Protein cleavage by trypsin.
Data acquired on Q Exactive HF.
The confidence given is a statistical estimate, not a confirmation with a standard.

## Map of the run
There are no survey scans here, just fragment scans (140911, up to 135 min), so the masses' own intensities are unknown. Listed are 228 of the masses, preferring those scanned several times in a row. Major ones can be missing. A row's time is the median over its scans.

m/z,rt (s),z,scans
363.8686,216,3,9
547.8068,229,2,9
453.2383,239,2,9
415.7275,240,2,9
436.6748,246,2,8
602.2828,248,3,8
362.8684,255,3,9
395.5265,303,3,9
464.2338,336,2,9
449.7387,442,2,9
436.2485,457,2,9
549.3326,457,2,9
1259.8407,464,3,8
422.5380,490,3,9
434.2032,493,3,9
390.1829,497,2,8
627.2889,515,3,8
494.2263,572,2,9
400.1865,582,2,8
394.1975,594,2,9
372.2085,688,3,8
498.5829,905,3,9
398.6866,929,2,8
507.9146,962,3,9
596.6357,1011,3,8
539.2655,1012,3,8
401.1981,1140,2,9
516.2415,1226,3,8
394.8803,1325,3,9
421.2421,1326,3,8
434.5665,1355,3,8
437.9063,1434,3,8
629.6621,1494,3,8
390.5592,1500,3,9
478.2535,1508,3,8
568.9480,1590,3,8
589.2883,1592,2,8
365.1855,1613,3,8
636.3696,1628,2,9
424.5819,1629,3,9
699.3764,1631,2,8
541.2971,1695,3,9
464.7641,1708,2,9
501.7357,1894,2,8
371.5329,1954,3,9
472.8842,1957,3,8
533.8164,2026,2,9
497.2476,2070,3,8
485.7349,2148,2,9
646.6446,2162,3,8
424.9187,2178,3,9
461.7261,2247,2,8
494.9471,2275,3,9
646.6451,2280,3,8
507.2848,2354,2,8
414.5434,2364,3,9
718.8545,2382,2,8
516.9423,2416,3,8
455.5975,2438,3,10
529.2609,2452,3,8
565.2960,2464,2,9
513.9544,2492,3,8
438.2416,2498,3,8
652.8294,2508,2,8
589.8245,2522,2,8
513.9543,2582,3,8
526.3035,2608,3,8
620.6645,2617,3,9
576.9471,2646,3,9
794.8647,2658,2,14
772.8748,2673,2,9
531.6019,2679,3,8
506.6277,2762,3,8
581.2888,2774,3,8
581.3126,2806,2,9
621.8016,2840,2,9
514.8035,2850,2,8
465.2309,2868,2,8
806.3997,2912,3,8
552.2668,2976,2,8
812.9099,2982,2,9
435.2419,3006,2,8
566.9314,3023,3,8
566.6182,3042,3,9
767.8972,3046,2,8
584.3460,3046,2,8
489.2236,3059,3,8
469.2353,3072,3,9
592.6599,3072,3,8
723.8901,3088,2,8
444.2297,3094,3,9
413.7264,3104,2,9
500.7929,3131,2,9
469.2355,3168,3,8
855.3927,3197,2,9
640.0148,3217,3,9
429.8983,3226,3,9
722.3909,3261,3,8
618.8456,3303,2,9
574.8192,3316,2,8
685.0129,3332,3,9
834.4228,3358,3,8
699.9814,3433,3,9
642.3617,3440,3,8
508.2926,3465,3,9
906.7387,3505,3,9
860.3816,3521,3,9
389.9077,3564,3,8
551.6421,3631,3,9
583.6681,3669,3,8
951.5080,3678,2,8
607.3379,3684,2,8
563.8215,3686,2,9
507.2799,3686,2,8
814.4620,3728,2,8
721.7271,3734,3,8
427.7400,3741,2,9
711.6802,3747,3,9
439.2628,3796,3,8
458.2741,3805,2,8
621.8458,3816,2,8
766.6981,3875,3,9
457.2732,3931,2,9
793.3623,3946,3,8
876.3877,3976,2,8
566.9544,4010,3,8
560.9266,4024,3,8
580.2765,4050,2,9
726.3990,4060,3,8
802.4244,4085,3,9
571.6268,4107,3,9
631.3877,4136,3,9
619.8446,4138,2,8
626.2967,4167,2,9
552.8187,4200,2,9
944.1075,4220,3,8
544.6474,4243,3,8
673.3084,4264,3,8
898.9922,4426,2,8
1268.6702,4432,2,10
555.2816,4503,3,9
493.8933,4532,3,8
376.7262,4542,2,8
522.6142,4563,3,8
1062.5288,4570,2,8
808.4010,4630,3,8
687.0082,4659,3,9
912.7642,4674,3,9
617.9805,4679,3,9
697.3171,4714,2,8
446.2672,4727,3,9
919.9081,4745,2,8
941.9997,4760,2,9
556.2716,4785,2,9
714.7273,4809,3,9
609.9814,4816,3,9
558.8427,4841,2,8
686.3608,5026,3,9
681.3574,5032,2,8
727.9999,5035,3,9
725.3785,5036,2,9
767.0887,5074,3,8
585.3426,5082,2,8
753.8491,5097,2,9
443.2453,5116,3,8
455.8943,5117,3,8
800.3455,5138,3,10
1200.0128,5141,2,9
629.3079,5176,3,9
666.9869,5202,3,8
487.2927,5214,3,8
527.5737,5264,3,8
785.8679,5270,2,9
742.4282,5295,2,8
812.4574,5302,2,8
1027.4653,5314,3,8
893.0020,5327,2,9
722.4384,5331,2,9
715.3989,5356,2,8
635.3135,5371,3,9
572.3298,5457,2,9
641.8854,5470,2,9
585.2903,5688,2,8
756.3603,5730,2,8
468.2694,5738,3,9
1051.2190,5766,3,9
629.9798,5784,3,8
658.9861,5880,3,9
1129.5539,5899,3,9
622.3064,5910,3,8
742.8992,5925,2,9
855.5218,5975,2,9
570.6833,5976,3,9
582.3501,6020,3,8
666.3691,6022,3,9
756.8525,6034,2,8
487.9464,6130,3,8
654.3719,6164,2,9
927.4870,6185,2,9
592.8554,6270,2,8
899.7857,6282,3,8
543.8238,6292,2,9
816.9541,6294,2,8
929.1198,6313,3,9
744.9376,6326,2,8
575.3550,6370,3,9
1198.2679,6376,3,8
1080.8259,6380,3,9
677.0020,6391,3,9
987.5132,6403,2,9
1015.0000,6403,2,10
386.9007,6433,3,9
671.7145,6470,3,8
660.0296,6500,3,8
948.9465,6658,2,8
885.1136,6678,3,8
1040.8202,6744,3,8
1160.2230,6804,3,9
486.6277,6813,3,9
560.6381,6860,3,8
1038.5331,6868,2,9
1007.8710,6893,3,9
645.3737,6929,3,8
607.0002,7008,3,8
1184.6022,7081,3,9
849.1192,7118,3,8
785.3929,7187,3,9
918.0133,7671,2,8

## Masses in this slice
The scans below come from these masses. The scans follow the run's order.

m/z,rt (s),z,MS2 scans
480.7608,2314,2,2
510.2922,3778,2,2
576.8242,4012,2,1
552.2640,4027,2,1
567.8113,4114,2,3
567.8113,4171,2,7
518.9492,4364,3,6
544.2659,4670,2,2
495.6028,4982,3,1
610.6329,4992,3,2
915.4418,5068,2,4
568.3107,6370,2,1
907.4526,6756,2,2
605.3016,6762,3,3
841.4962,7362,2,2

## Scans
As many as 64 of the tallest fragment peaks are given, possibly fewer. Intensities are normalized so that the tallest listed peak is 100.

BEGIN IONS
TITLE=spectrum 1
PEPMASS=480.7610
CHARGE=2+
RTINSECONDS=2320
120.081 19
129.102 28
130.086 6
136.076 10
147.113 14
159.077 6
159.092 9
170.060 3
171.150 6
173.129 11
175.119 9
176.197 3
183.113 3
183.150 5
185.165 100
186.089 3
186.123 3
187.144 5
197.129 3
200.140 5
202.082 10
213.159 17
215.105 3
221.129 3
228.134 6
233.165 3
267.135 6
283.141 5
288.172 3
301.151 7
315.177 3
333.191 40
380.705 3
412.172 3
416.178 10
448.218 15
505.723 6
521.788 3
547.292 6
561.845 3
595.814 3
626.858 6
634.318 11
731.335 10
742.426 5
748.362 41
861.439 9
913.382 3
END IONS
Peptide call: VINSVDWK
Posterior probability: 99%
Peaks accounted for: 147.113 [y1] | 333.191 [y2] | 448.218 [y3] | 547.292 [y4] | 634.318 [y5] | 748.362 [y6] | 861.439 [y7] | 213.159 [b2] | 129.102 [y1-H2O] | 130.086 [y1-NH3] | 731.335 [y6-NH3] | 185.165 [a2] | 200.140 [int IN-CO] | 202.082 [int NS] | 228.134 [int IN] | 283.141 [int NSV-H2O] | 301.151 [int NSV] | 416.178 [int NSVD] | 159.092 [immonium W]

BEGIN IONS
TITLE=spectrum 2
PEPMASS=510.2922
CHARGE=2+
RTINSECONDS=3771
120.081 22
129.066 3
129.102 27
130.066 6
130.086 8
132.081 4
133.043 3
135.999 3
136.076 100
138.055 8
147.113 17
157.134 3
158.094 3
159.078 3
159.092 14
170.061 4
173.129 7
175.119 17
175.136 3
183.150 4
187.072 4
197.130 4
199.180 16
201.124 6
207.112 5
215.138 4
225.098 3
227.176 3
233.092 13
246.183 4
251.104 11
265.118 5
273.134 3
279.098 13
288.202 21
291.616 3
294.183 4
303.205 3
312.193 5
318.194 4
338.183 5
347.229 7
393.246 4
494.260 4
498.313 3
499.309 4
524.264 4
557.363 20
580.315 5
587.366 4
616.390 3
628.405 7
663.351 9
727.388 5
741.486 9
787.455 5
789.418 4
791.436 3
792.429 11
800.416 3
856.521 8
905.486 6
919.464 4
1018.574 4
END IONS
Peptide call: YDLAPLTVK
Posterior probability: 99%
Peaks accounted for: 147.113 [y1] | 246.183 [y2] | 347.229 [y3] | 557.363 [y5] | 628.405 [y6] | 741.486 [y7] | 856.521 [y8] | 279.098 [b2] | 129.102 [y1-H2O] | 130.086 [y1-NH3] | 251.104 [a2] | 294.183 [int PLT-H2O] | 312.193 [int PLT] | 136.076 [immonium Y]

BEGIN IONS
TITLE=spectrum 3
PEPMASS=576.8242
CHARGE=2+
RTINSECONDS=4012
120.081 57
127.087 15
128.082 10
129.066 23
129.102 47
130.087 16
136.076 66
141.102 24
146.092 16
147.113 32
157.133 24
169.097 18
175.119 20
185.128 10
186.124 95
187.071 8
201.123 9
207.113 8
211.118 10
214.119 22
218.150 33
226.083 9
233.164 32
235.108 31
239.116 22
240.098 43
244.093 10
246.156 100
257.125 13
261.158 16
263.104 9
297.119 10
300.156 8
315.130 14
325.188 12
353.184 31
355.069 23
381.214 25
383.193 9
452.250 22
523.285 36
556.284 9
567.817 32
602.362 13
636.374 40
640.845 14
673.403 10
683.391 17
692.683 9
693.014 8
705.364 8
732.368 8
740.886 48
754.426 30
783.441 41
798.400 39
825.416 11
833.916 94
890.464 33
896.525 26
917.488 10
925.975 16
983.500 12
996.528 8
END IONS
Peptide call: QQLFLAAYAK
Posterior probability: 99%
Peaks accounted for: 147.113 [y1] | 218.150 [y2] | 381.214 [y3] | 452.250 [y4] | 523.285 [y5] | 636.374 [y6] | 783.441 [y7] | 896.525 [y8] | 257.125 [b2] | 129.102 [y1-H2O] | 130.087 [y1-NH3] | 201.123 [y2-NH3] | 239.116 [b2-H2O] | 240.098 [b2-NH3] | 353.184 [b3-NH3] | 683.391 [b6-H2O] | 754.426 [b7-H2O] | 917.488 [b8-H2O] | 567.817 [parent-H2O++] | 120.081 [immonium F] | 136.076 [immonium Y]

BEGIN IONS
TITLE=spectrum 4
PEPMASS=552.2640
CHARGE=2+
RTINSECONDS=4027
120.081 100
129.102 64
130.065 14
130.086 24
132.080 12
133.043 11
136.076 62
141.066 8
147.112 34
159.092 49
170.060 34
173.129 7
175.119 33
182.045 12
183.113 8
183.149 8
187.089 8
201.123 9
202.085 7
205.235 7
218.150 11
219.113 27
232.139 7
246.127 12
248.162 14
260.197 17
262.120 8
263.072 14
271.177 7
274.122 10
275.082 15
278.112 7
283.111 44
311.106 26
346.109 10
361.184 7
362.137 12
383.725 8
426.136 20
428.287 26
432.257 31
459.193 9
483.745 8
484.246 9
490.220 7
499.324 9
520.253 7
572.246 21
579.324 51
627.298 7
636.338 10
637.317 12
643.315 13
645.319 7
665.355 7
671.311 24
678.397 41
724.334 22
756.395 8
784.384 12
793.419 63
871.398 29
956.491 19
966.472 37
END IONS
Peptide call: M(+15.99)YDVFGSIR
Posterior probability: 99%
Peaks accounted for: 175.119 [y1] | 432.257 [y4] | 579.324 [y5] | 678.397 [y6] | 793.419 [y7] | 956.491 [y8] | 311.106 [b2] | 426.136 [b3] | 271.177 [y2-NH3] | 362.137 [b3-CH4SO] | 283.111 [a2] | 120.081 [immonium F] | 136.076 [immonium Y]

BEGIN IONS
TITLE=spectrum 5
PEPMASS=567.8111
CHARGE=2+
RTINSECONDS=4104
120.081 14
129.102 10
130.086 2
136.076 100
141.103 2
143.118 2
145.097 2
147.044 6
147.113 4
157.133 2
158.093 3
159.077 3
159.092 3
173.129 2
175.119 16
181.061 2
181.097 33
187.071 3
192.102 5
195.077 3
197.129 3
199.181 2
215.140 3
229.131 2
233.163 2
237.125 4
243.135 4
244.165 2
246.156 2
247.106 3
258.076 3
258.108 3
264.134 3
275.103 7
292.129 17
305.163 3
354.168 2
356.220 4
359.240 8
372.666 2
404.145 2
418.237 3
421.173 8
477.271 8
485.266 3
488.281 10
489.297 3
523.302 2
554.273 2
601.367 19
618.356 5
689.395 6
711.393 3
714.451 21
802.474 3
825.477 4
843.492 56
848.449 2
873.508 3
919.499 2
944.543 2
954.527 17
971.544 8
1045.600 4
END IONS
Peptide call: YQELLELAR
Posterior probability: 99%
Peaks accounted for: 175.119 [y1] | 246.156 [y2] | 359.240 [y3] | 488.281 [y4] | 601.367 [y5] | 714.451 [y6] | 843.492 [y7] | 971.544 [y8] | 292.129 [b2] | 421.173 [b3] | 158.093 [y1-NH3] | 229.131 [y2-NH3] | 825.477 [y7-H2O] | 954.527 [y8-NH3] | 477.271 [y8-H2O++] | 275.103 [b2-NH3] | 404.145 [b3-NH3] | 264.134 [a2] | 215.140 [int EL-CO] | 243.135 [int EL] | 258.108 [int QE] | 356.220 [int ELL] | 136.076 [immonium Y]

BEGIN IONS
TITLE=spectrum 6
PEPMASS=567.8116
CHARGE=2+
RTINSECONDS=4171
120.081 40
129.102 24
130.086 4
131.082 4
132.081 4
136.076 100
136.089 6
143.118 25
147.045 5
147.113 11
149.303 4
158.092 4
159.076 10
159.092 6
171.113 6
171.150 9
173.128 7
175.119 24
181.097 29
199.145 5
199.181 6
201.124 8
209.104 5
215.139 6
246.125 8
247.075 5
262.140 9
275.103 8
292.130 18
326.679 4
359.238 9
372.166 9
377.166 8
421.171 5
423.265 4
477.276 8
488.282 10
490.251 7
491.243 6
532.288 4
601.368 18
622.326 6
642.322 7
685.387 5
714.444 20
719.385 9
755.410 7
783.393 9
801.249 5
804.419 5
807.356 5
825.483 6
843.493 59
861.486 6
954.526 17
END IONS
Same precursor as scan 5. Shared peaks include scan 5's b2, b3, y1, y3, y4, y5, y6 and y7.
Peptide call: YQELLELAR
Posterior probability: 99%
Peaks accounted for: 175.119 [y1] | 359.238 [y3] | 488.282 [y4] | 601.368 [y5] | 714.444 [y6] | 843.493 [y7] | 292.130 [b2] | 421.171 [b3] | 158.092 [y1-NH3] | 825.483 [y7-H2O] | 954.526 [y8-NH3] | 477.276 [y8-H2O++] | 275.103 [b2-NH3] | 136.076 [immonium Y]

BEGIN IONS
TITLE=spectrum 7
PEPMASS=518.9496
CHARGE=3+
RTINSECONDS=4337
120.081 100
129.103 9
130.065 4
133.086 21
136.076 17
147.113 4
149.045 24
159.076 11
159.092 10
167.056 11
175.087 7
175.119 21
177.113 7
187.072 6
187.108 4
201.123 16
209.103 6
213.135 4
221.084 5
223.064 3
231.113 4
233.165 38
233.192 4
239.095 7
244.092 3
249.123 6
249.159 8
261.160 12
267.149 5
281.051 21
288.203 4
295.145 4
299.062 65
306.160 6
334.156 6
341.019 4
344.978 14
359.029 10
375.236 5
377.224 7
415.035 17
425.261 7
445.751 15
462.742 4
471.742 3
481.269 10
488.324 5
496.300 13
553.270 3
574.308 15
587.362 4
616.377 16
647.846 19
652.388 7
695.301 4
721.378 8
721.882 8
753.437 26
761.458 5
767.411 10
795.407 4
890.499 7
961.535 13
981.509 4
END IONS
Peptide call: LFFWAHHQLTVR
Posterior probability: 99%
Peaks accounted for: 175.119 [y1] | 375.236 [y3] | 488.324 [y4] | 616.377 [y5] | 753.437 [y6] | 377.224 [y6++] | 890.499 [y7] | 445.751 [y7++] | 961.535 [y8] | 481.269 [y8++] | 574.308 [y9++] | 647.846 [y10++] | 721.378 [y11++] | 261.160 [b2] | 233.165 [a2] | 201.123 [int TV] | 209.103 [int AH] | 267.149 [int FF-CO] | 295.145 [int FF] | 306.160 [int FW-CO] | 334.156 [int FW] | 120.081 [immonium F] | 159.092 [immonium W] | 721.882 [y11++ M+1]

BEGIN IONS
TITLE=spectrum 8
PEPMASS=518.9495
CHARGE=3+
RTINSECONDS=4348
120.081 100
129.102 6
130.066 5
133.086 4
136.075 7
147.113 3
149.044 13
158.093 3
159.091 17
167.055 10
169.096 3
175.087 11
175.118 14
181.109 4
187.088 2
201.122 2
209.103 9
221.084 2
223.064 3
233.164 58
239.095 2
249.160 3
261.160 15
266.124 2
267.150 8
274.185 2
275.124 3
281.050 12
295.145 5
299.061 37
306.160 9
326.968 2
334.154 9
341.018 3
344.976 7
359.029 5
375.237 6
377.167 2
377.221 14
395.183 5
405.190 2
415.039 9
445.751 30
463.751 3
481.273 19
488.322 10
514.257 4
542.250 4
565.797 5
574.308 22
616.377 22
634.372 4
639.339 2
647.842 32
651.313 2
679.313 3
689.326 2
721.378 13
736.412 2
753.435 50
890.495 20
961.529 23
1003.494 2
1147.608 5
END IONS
The same precursor as scan 7 and at about the same time. Recurring here: that scan's y6++, y7, y7++, y8, y8++, y9++, y10++ and y11++.
Peptide call: LFFWAHHQLTVR
Posterior probability: 99%
Peaks accounted for: 175.118 [y1] | 274.185 [y2] | 375.237 [y3] | 488.322 [y4] | 616.377 [y5] | 753.435 [y6] | 377.221 [y6++] | 890.495 [y7] | 445.751 [y7++] | 961.529 [y8] | 481.273 [y8++] | 1147.608 [y9] | 574.308 [y9++] | 647.842 [y10++] | 721.378 [y11++] | 261.160 [b2] | 158.093 [y1-NH3] | 736.412 [y6-NH3] | 565.797 [y9-NH3++] | 233.164 [a2] | 181.109 [int AH-CO] | 201.122 [int TV] | 209.103 [int AH] | 266.124 [int HQ] | 267.150 [int FF-CO] | 275.124 [int HH] | 295.145 [int FF] | 306.160 [int FW-CO] | 334.154 [int FW] | 395.183 [int WAH] | 405.190 [int FWA] | 542.250 [int FWAH] | 120.081 [immonium F] | 159.091 [immonium W]

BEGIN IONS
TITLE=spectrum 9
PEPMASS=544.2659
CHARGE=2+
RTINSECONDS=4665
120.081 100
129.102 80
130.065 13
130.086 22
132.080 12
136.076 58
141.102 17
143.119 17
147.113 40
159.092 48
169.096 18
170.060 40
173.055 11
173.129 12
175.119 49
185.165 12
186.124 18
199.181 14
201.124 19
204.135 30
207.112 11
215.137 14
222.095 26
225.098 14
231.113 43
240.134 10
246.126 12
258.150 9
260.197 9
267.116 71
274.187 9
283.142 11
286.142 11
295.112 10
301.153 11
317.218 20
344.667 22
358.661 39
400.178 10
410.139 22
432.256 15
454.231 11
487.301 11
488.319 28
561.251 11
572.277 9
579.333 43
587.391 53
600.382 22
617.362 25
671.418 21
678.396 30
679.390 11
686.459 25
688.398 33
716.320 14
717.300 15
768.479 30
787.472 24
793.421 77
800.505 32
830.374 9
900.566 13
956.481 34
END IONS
Relative to scan 4, this peptide measures about 16.00 Da lighter. Recurring here: scan 4's y1, y4, y5, y6, y7 and y8. Moved by the same mass: that scan's b2 to 295.112, b3 to 410.139.
Peptide call: MYDVFGSIR
Posterior probability: 99%
Peaks accounted for: 175.119 [y1] | 432.256 [y4] | 579.333 [y5] | 678.396 [y6] | 793.421 [y7] | 956.481 [y8] | 295.112 [b2] | 410.139 [b3] | 267.116 [a2] | 120.081 [immonium F] | 136.076 [immonium Y]

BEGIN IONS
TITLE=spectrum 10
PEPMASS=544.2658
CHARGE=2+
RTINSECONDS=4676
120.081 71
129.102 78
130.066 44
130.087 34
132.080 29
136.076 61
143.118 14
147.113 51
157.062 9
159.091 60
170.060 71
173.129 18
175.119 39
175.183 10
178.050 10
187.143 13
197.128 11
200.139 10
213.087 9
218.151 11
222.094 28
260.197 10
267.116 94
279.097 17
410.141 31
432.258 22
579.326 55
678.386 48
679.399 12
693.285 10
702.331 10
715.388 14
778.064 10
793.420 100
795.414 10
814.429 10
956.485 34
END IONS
The same precursor as scan 9 and at about the same time. Shared peaks include that scan's b3, y1, y4, y5, y7 and y8.
Peptide call: MYDVFGSIR
Posterior probability: 99%
Peaks accounted for: 175.119 [y1] | 432.258 [y4] | 579.326 [y5] | 793.420 [y7] | 956.485 [y8] | 410.141 [b3] | 267.116 [a2] | 279.097 [int YD] | 120.081 [immonium F] | 136.076 [immonium Y]

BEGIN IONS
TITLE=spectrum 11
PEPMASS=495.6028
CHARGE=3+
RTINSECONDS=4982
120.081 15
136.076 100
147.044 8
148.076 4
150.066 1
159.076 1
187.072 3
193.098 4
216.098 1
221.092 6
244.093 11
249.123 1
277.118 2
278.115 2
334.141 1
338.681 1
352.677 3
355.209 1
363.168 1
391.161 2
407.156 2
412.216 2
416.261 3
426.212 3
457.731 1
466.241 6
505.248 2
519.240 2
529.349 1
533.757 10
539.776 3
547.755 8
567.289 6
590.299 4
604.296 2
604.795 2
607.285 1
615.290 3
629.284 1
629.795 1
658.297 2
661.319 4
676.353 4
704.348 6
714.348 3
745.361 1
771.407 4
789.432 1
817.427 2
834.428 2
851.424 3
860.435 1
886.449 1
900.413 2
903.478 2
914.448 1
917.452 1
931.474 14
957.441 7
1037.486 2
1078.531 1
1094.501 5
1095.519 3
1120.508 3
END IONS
Peptide call: ERWDALNALAIGR
Posterior probability: 40%
Peaks accounted for: 416.261 [y4] | 529.349 [y5] | 658.297 [b5]

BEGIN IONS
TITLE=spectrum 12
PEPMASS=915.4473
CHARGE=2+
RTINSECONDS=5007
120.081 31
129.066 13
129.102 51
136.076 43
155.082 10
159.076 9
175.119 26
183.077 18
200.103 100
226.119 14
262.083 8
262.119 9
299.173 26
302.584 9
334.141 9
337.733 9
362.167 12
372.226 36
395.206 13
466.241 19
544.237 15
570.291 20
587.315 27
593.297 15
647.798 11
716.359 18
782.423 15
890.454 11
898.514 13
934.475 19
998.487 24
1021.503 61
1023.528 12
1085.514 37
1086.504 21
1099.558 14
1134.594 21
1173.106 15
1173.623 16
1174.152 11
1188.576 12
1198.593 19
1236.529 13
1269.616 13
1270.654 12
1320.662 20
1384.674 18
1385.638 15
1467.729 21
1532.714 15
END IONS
Peptide call: AQVFDALSSM(+15.99)ANIAGYR
Posterior probability: 99%
Peaks accounted for: 175.119 [y1] | 395.206 [y3] | 466.241 [y4] | 998.487 [y9] | 1085.514 [y10] | 1198.593 [y11] | 1269.616 [y12] | 1384.674 [y13] | 200.103 [b2] | 299.173 [b3] | 934.475 [y9-CH4SO] | 1134.594 [y11-CH4SO] | 1320.662 [y13-CH4SO] | 1467.729 [y14-CH4SO] | 183.077 [b2-NH3] | 544.237 [b5-NH3] | 334.141 [int FDA] | 120.081 [immonium F] | 136.076 [immonium Y]

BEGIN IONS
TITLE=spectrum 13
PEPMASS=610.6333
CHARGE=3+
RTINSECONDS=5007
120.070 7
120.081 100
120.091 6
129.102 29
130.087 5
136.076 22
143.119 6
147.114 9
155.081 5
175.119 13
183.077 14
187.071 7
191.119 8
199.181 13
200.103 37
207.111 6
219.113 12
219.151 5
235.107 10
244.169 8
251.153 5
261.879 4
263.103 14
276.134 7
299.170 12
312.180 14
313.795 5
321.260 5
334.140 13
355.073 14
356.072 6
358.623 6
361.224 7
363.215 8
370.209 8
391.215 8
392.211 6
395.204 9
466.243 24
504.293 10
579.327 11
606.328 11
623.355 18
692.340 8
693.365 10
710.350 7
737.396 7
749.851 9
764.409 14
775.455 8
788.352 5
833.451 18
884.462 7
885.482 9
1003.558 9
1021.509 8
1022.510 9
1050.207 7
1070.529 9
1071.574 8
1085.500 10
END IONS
Same neutral mass as scan 12, at another charge and at about the same time. Recurring here: scan 12's b2, b3, y1, y3, y4 and y10.
Peptide call: AQVFDALSSM(+15.99)ANIAGYR
Posterior probability: 99%
Peaks accounted for: 175.119 [y1] | 395.204 [y3] | 466.243 [y4] | 579.327 [y5] | 693.365 [y6] | 764.409 [y7] | 1085.500 [y10] | 200.103 [b2] | 299.170 [b3] | 1021.509 [y10-CH4SO] | 183.077 [b2-NH3] | 334.140 [int FDA] | 370.209 [int ANIA] | 120.081 [immonium F] | 136.076 [immonium Y] | 1022.510 [y10-CH4SO M+1]

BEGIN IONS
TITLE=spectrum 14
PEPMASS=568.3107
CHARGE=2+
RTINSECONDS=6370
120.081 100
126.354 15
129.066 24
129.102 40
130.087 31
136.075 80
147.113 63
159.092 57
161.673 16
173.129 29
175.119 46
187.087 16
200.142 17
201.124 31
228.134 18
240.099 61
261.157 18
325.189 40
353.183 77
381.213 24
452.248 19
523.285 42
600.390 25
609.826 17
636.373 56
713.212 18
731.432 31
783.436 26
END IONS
Against scan 3, the neutral mass is about 17.03 Da lighter. Shared peaks include scan 3's y1, y3, y4, y5, y6 and y7. Shifted by that mass: scan 3's b2 to 240.099.
Peptide call: (-17.03)-QQLFLAAYAK
Posterior probability: 99%
Peaks accounted for: 147.113 [y1] | 381.213 [y3] | 452.248 [y4] | 523.285 [y5] | 636.373 [y6] | 783.436 [y7] | 240.099 [b2] | 353.183 [b3] | 129.102 [y1-H2O] | 130.087 [y1-NH3] | 200.142 [y2-H2O] | 201.124 [y2-NH3] | 325.189 [a3] | 120.081 [immonium F] | 136.075 [immonium Y]

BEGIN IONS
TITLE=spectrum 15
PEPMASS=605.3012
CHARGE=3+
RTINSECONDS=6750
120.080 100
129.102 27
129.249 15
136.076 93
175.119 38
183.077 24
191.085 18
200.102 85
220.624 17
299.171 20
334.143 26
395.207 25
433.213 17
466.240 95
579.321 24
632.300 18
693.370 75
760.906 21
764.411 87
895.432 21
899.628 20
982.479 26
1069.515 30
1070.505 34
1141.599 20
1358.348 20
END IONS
Against scan 13, the neutral mass is about 16.00 Da lighter. The peaks in common include scan 13's b2, b3, y1, y3, y4, y5, y6 and y7. Moved by the same mass: that scan's y10 to 1069.515.
Peptide call: AQVFDALSSMANIAGYR
Posterior probability: 99%
Peaks accounted for: 175.119 [y1] | 395.207 [y3] | 466.240 [y4] | 579.321 [y5] | 693.370 [y6] | 764.411 [y7] | 895.432 [y8] | 982.479 [y9] | 1069.515 [y10] | 200.102 [b2] | 299.171 [b3] | 632.300 [b6] | 183.077 [b2-NH3] | 120.080 [immonium F] | 136.076 [immonium Y]

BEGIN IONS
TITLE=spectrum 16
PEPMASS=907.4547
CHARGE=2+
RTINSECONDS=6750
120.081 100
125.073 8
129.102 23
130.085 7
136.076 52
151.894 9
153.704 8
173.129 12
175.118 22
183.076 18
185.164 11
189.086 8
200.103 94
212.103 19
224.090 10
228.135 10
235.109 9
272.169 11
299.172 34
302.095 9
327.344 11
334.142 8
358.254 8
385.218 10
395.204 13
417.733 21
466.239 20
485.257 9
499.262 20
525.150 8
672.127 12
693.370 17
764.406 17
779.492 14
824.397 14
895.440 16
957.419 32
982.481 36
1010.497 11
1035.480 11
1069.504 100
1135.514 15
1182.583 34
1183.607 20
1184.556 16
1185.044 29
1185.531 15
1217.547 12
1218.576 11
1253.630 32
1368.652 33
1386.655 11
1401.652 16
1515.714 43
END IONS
The same neutral mass as scan 15, in a different charge state and at about the same time. Shared peaks include scan 15's y1, y3, y4, y6, y7, y8, y9 and y10.
Peptide call: AQVFDALSSMANIAGYR
Posterior probability: 90%
Peaks accounted for: 175.118 [y1] | 395.204 [y3] | 466.239 [y4] | 693.370 [y6] | 764.406 [y7] | 895.440 [y8] | 982.481 [y9] | 1069.504 [y10] | 1182.583 [y11] | 1253.630 [y12] | 1368.652 [y13] | 1515.714 [y14] | 200.103 [b2] | 299.172 [b3] | 183.076 [b2-NH3] | 1217.547 [b12-H2O] | 228.135 [int QV] | 334.142 [int FDA] | 120.081 [immonium F] | 136.076 [immonium Y]

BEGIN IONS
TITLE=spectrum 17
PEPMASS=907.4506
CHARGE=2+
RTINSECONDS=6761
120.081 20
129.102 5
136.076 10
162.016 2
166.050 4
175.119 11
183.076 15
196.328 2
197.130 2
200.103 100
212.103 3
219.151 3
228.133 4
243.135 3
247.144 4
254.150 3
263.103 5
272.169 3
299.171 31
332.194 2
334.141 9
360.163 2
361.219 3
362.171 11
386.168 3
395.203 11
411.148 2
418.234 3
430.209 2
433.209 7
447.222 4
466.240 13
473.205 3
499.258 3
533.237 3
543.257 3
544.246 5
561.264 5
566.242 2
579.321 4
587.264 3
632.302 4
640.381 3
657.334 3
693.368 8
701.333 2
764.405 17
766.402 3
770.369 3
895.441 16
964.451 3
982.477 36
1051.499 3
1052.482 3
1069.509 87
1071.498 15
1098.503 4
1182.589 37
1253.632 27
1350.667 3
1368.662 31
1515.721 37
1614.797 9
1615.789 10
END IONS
The same neutral mass as scan 15, at another charge and at about the same time. The peaks in common include scan 15's y3, y4, y5, y6, y7, y8, y9 and y10.
Peptide call: AQVFDALSSMANIAGYR
Posterior probability: 99%
Peaks accounted for: 175.119 [y1] | 395.203 [y3] | 466.240 [y4] | 579.321 [y5] | 693.368 [y6] | 764.405 [y7] | 895.441 [y8] | 982.477 [y9] | 1069.509 [y10] | 1182.589 [y11] | 1253.632 [y12] | 1368.662 [y13] | 1515.721 [y14] | 1614.797 [y15] | 200.103 [b2] | 299.171 [b3] | 561.264 [b5] | 632.302 [b6] | 1051.499 [y10-H2O] | 1052.482 [y10-NH3] | 183.076 [b2-NH3] | 543.257 [b5-H2O] | 219.151 [int VF-CO] | 228.133 [int QV] | 247.144 [int VF] | 263.103 [int FD] | 334.141 [int FDA] | 362.171 [int VFD] | 430.209 [int MANI] | 433.209 [int VFDA] | 447.222 [int FDAL] | 120.081 [immonium F] | 136.076 [immonium Y] | 1615.789 [y15 M+1]

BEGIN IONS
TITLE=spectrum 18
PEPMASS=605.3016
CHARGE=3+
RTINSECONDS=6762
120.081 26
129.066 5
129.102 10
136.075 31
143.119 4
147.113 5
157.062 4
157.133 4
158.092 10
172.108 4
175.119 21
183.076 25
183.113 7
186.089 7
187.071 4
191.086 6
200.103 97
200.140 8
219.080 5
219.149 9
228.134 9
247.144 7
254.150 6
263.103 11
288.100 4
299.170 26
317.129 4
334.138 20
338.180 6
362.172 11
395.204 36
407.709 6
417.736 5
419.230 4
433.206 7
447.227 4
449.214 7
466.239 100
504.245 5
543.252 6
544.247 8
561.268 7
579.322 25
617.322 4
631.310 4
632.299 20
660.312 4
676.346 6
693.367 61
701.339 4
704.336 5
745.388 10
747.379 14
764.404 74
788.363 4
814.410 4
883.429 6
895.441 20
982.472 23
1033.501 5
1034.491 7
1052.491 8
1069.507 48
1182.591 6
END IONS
Same precursor as scan 15 and at about the same time. Shared peaks include that scan's y3, y4, y5, y6, y7, y8, y9 and y10.
Peptide call: AQVFDALSSMANIAGYR
Posterior probability: 99%
Peaks accounted for: 175.119 [y1] | 338.180 [y2] | 395.204 [y3] | 466.239 [y4] | 579.322 [y5] | 693.367 [y6] | 764.404 [y7] | 895.441 [y8] | 982.472 [y9] | 1069.507 [y10] | 1182.591 [y11] | 200.103 [b2] | 299.170 [b3] | 561.268 [b5] | 632.299 [b6] | 745.388 [b7] | 158.092 [y1-NH3] | 449.214 [y4-NH3] | 676.346 [y6-NH3] | 747.379 [y7-NH3] | 1052.491 [y10-NH3] | 183.076 [b2-NH3] | 543.252 [b5-H2O] | 814.410 [b8-H2O] | 172.108 [a2] | 129.066 [int AG] | 186.089 [int AN] | 187.071 [int DA] | 191.086 [int SM-CO] | 200.140 [int QV-CO] | 219.080 [int SM] | 219.149 [int VF-CO] | 228.134 [int QV] | 247.144 [int VF] | 263.103 [int FD] | 317.129 [int MAN] | 334.138 [int FDA] | 362.172 [int VFD] | 433.206 [int VFDA] | 120.081 [immonium F] | 136.075 [immonium Y]

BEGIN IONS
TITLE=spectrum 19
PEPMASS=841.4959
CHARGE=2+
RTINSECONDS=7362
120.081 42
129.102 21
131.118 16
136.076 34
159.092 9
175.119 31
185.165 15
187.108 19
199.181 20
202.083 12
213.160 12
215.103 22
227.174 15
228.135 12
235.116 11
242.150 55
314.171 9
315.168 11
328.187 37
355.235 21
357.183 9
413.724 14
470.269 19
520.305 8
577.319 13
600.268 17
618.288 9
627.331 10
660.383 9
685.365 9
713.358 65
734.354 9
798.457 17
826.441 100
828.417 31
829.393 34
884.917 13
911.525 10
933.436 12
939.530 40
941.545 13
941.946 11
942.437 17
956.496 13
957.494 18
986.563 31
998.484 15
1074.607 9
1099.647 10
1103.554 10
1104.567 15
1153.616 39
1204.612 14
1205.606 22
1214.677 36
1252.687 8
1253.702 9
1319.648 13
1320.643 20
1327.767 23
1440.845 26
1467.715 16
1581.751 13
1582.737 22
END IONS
Peptide call: IQLIDISNILAEAIR
Posterior probability: 90%
Peaks accounted for: 175.119 [y1] | 986.563 [y9] | 1099.647 [y10] | 1214.677 [y11] | 1327.767 [y12] | 1440.845 [y13] | 242.150 [b2] | 355.235 [b3] | 470.269 [y4-H2O]

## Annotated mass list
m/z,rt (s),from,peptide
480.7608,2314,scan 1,VINSVDWK
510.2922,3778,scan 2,YDLAPLTVK
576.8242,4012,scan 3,QQLFLAAYAK
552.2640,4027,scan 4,M(+15.99)YDVFGSIR
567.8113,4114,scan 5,YQELLELAR
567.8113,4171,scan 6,YQELLELAR
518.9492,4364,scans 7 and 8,LFFWAHHQLTVR
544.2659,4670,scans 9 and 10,MYDVFGSIR
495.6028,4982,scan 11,ERWDALNALAIGR (only a guess)
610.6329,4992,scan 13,AQVFDALSSM(+15.99)ANIAGYR
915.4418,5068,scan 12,AQVFDALSSM(+15.99)ANIAGYR
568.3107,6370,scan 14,(-17.03)-QQLFLAAYAK
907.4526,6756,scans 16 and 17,AQVFDALSSMANIAGYR
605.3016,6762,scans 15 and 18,AQVFDALSSMANIAGYR
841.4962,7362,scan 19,IQLIDISNILAEAIR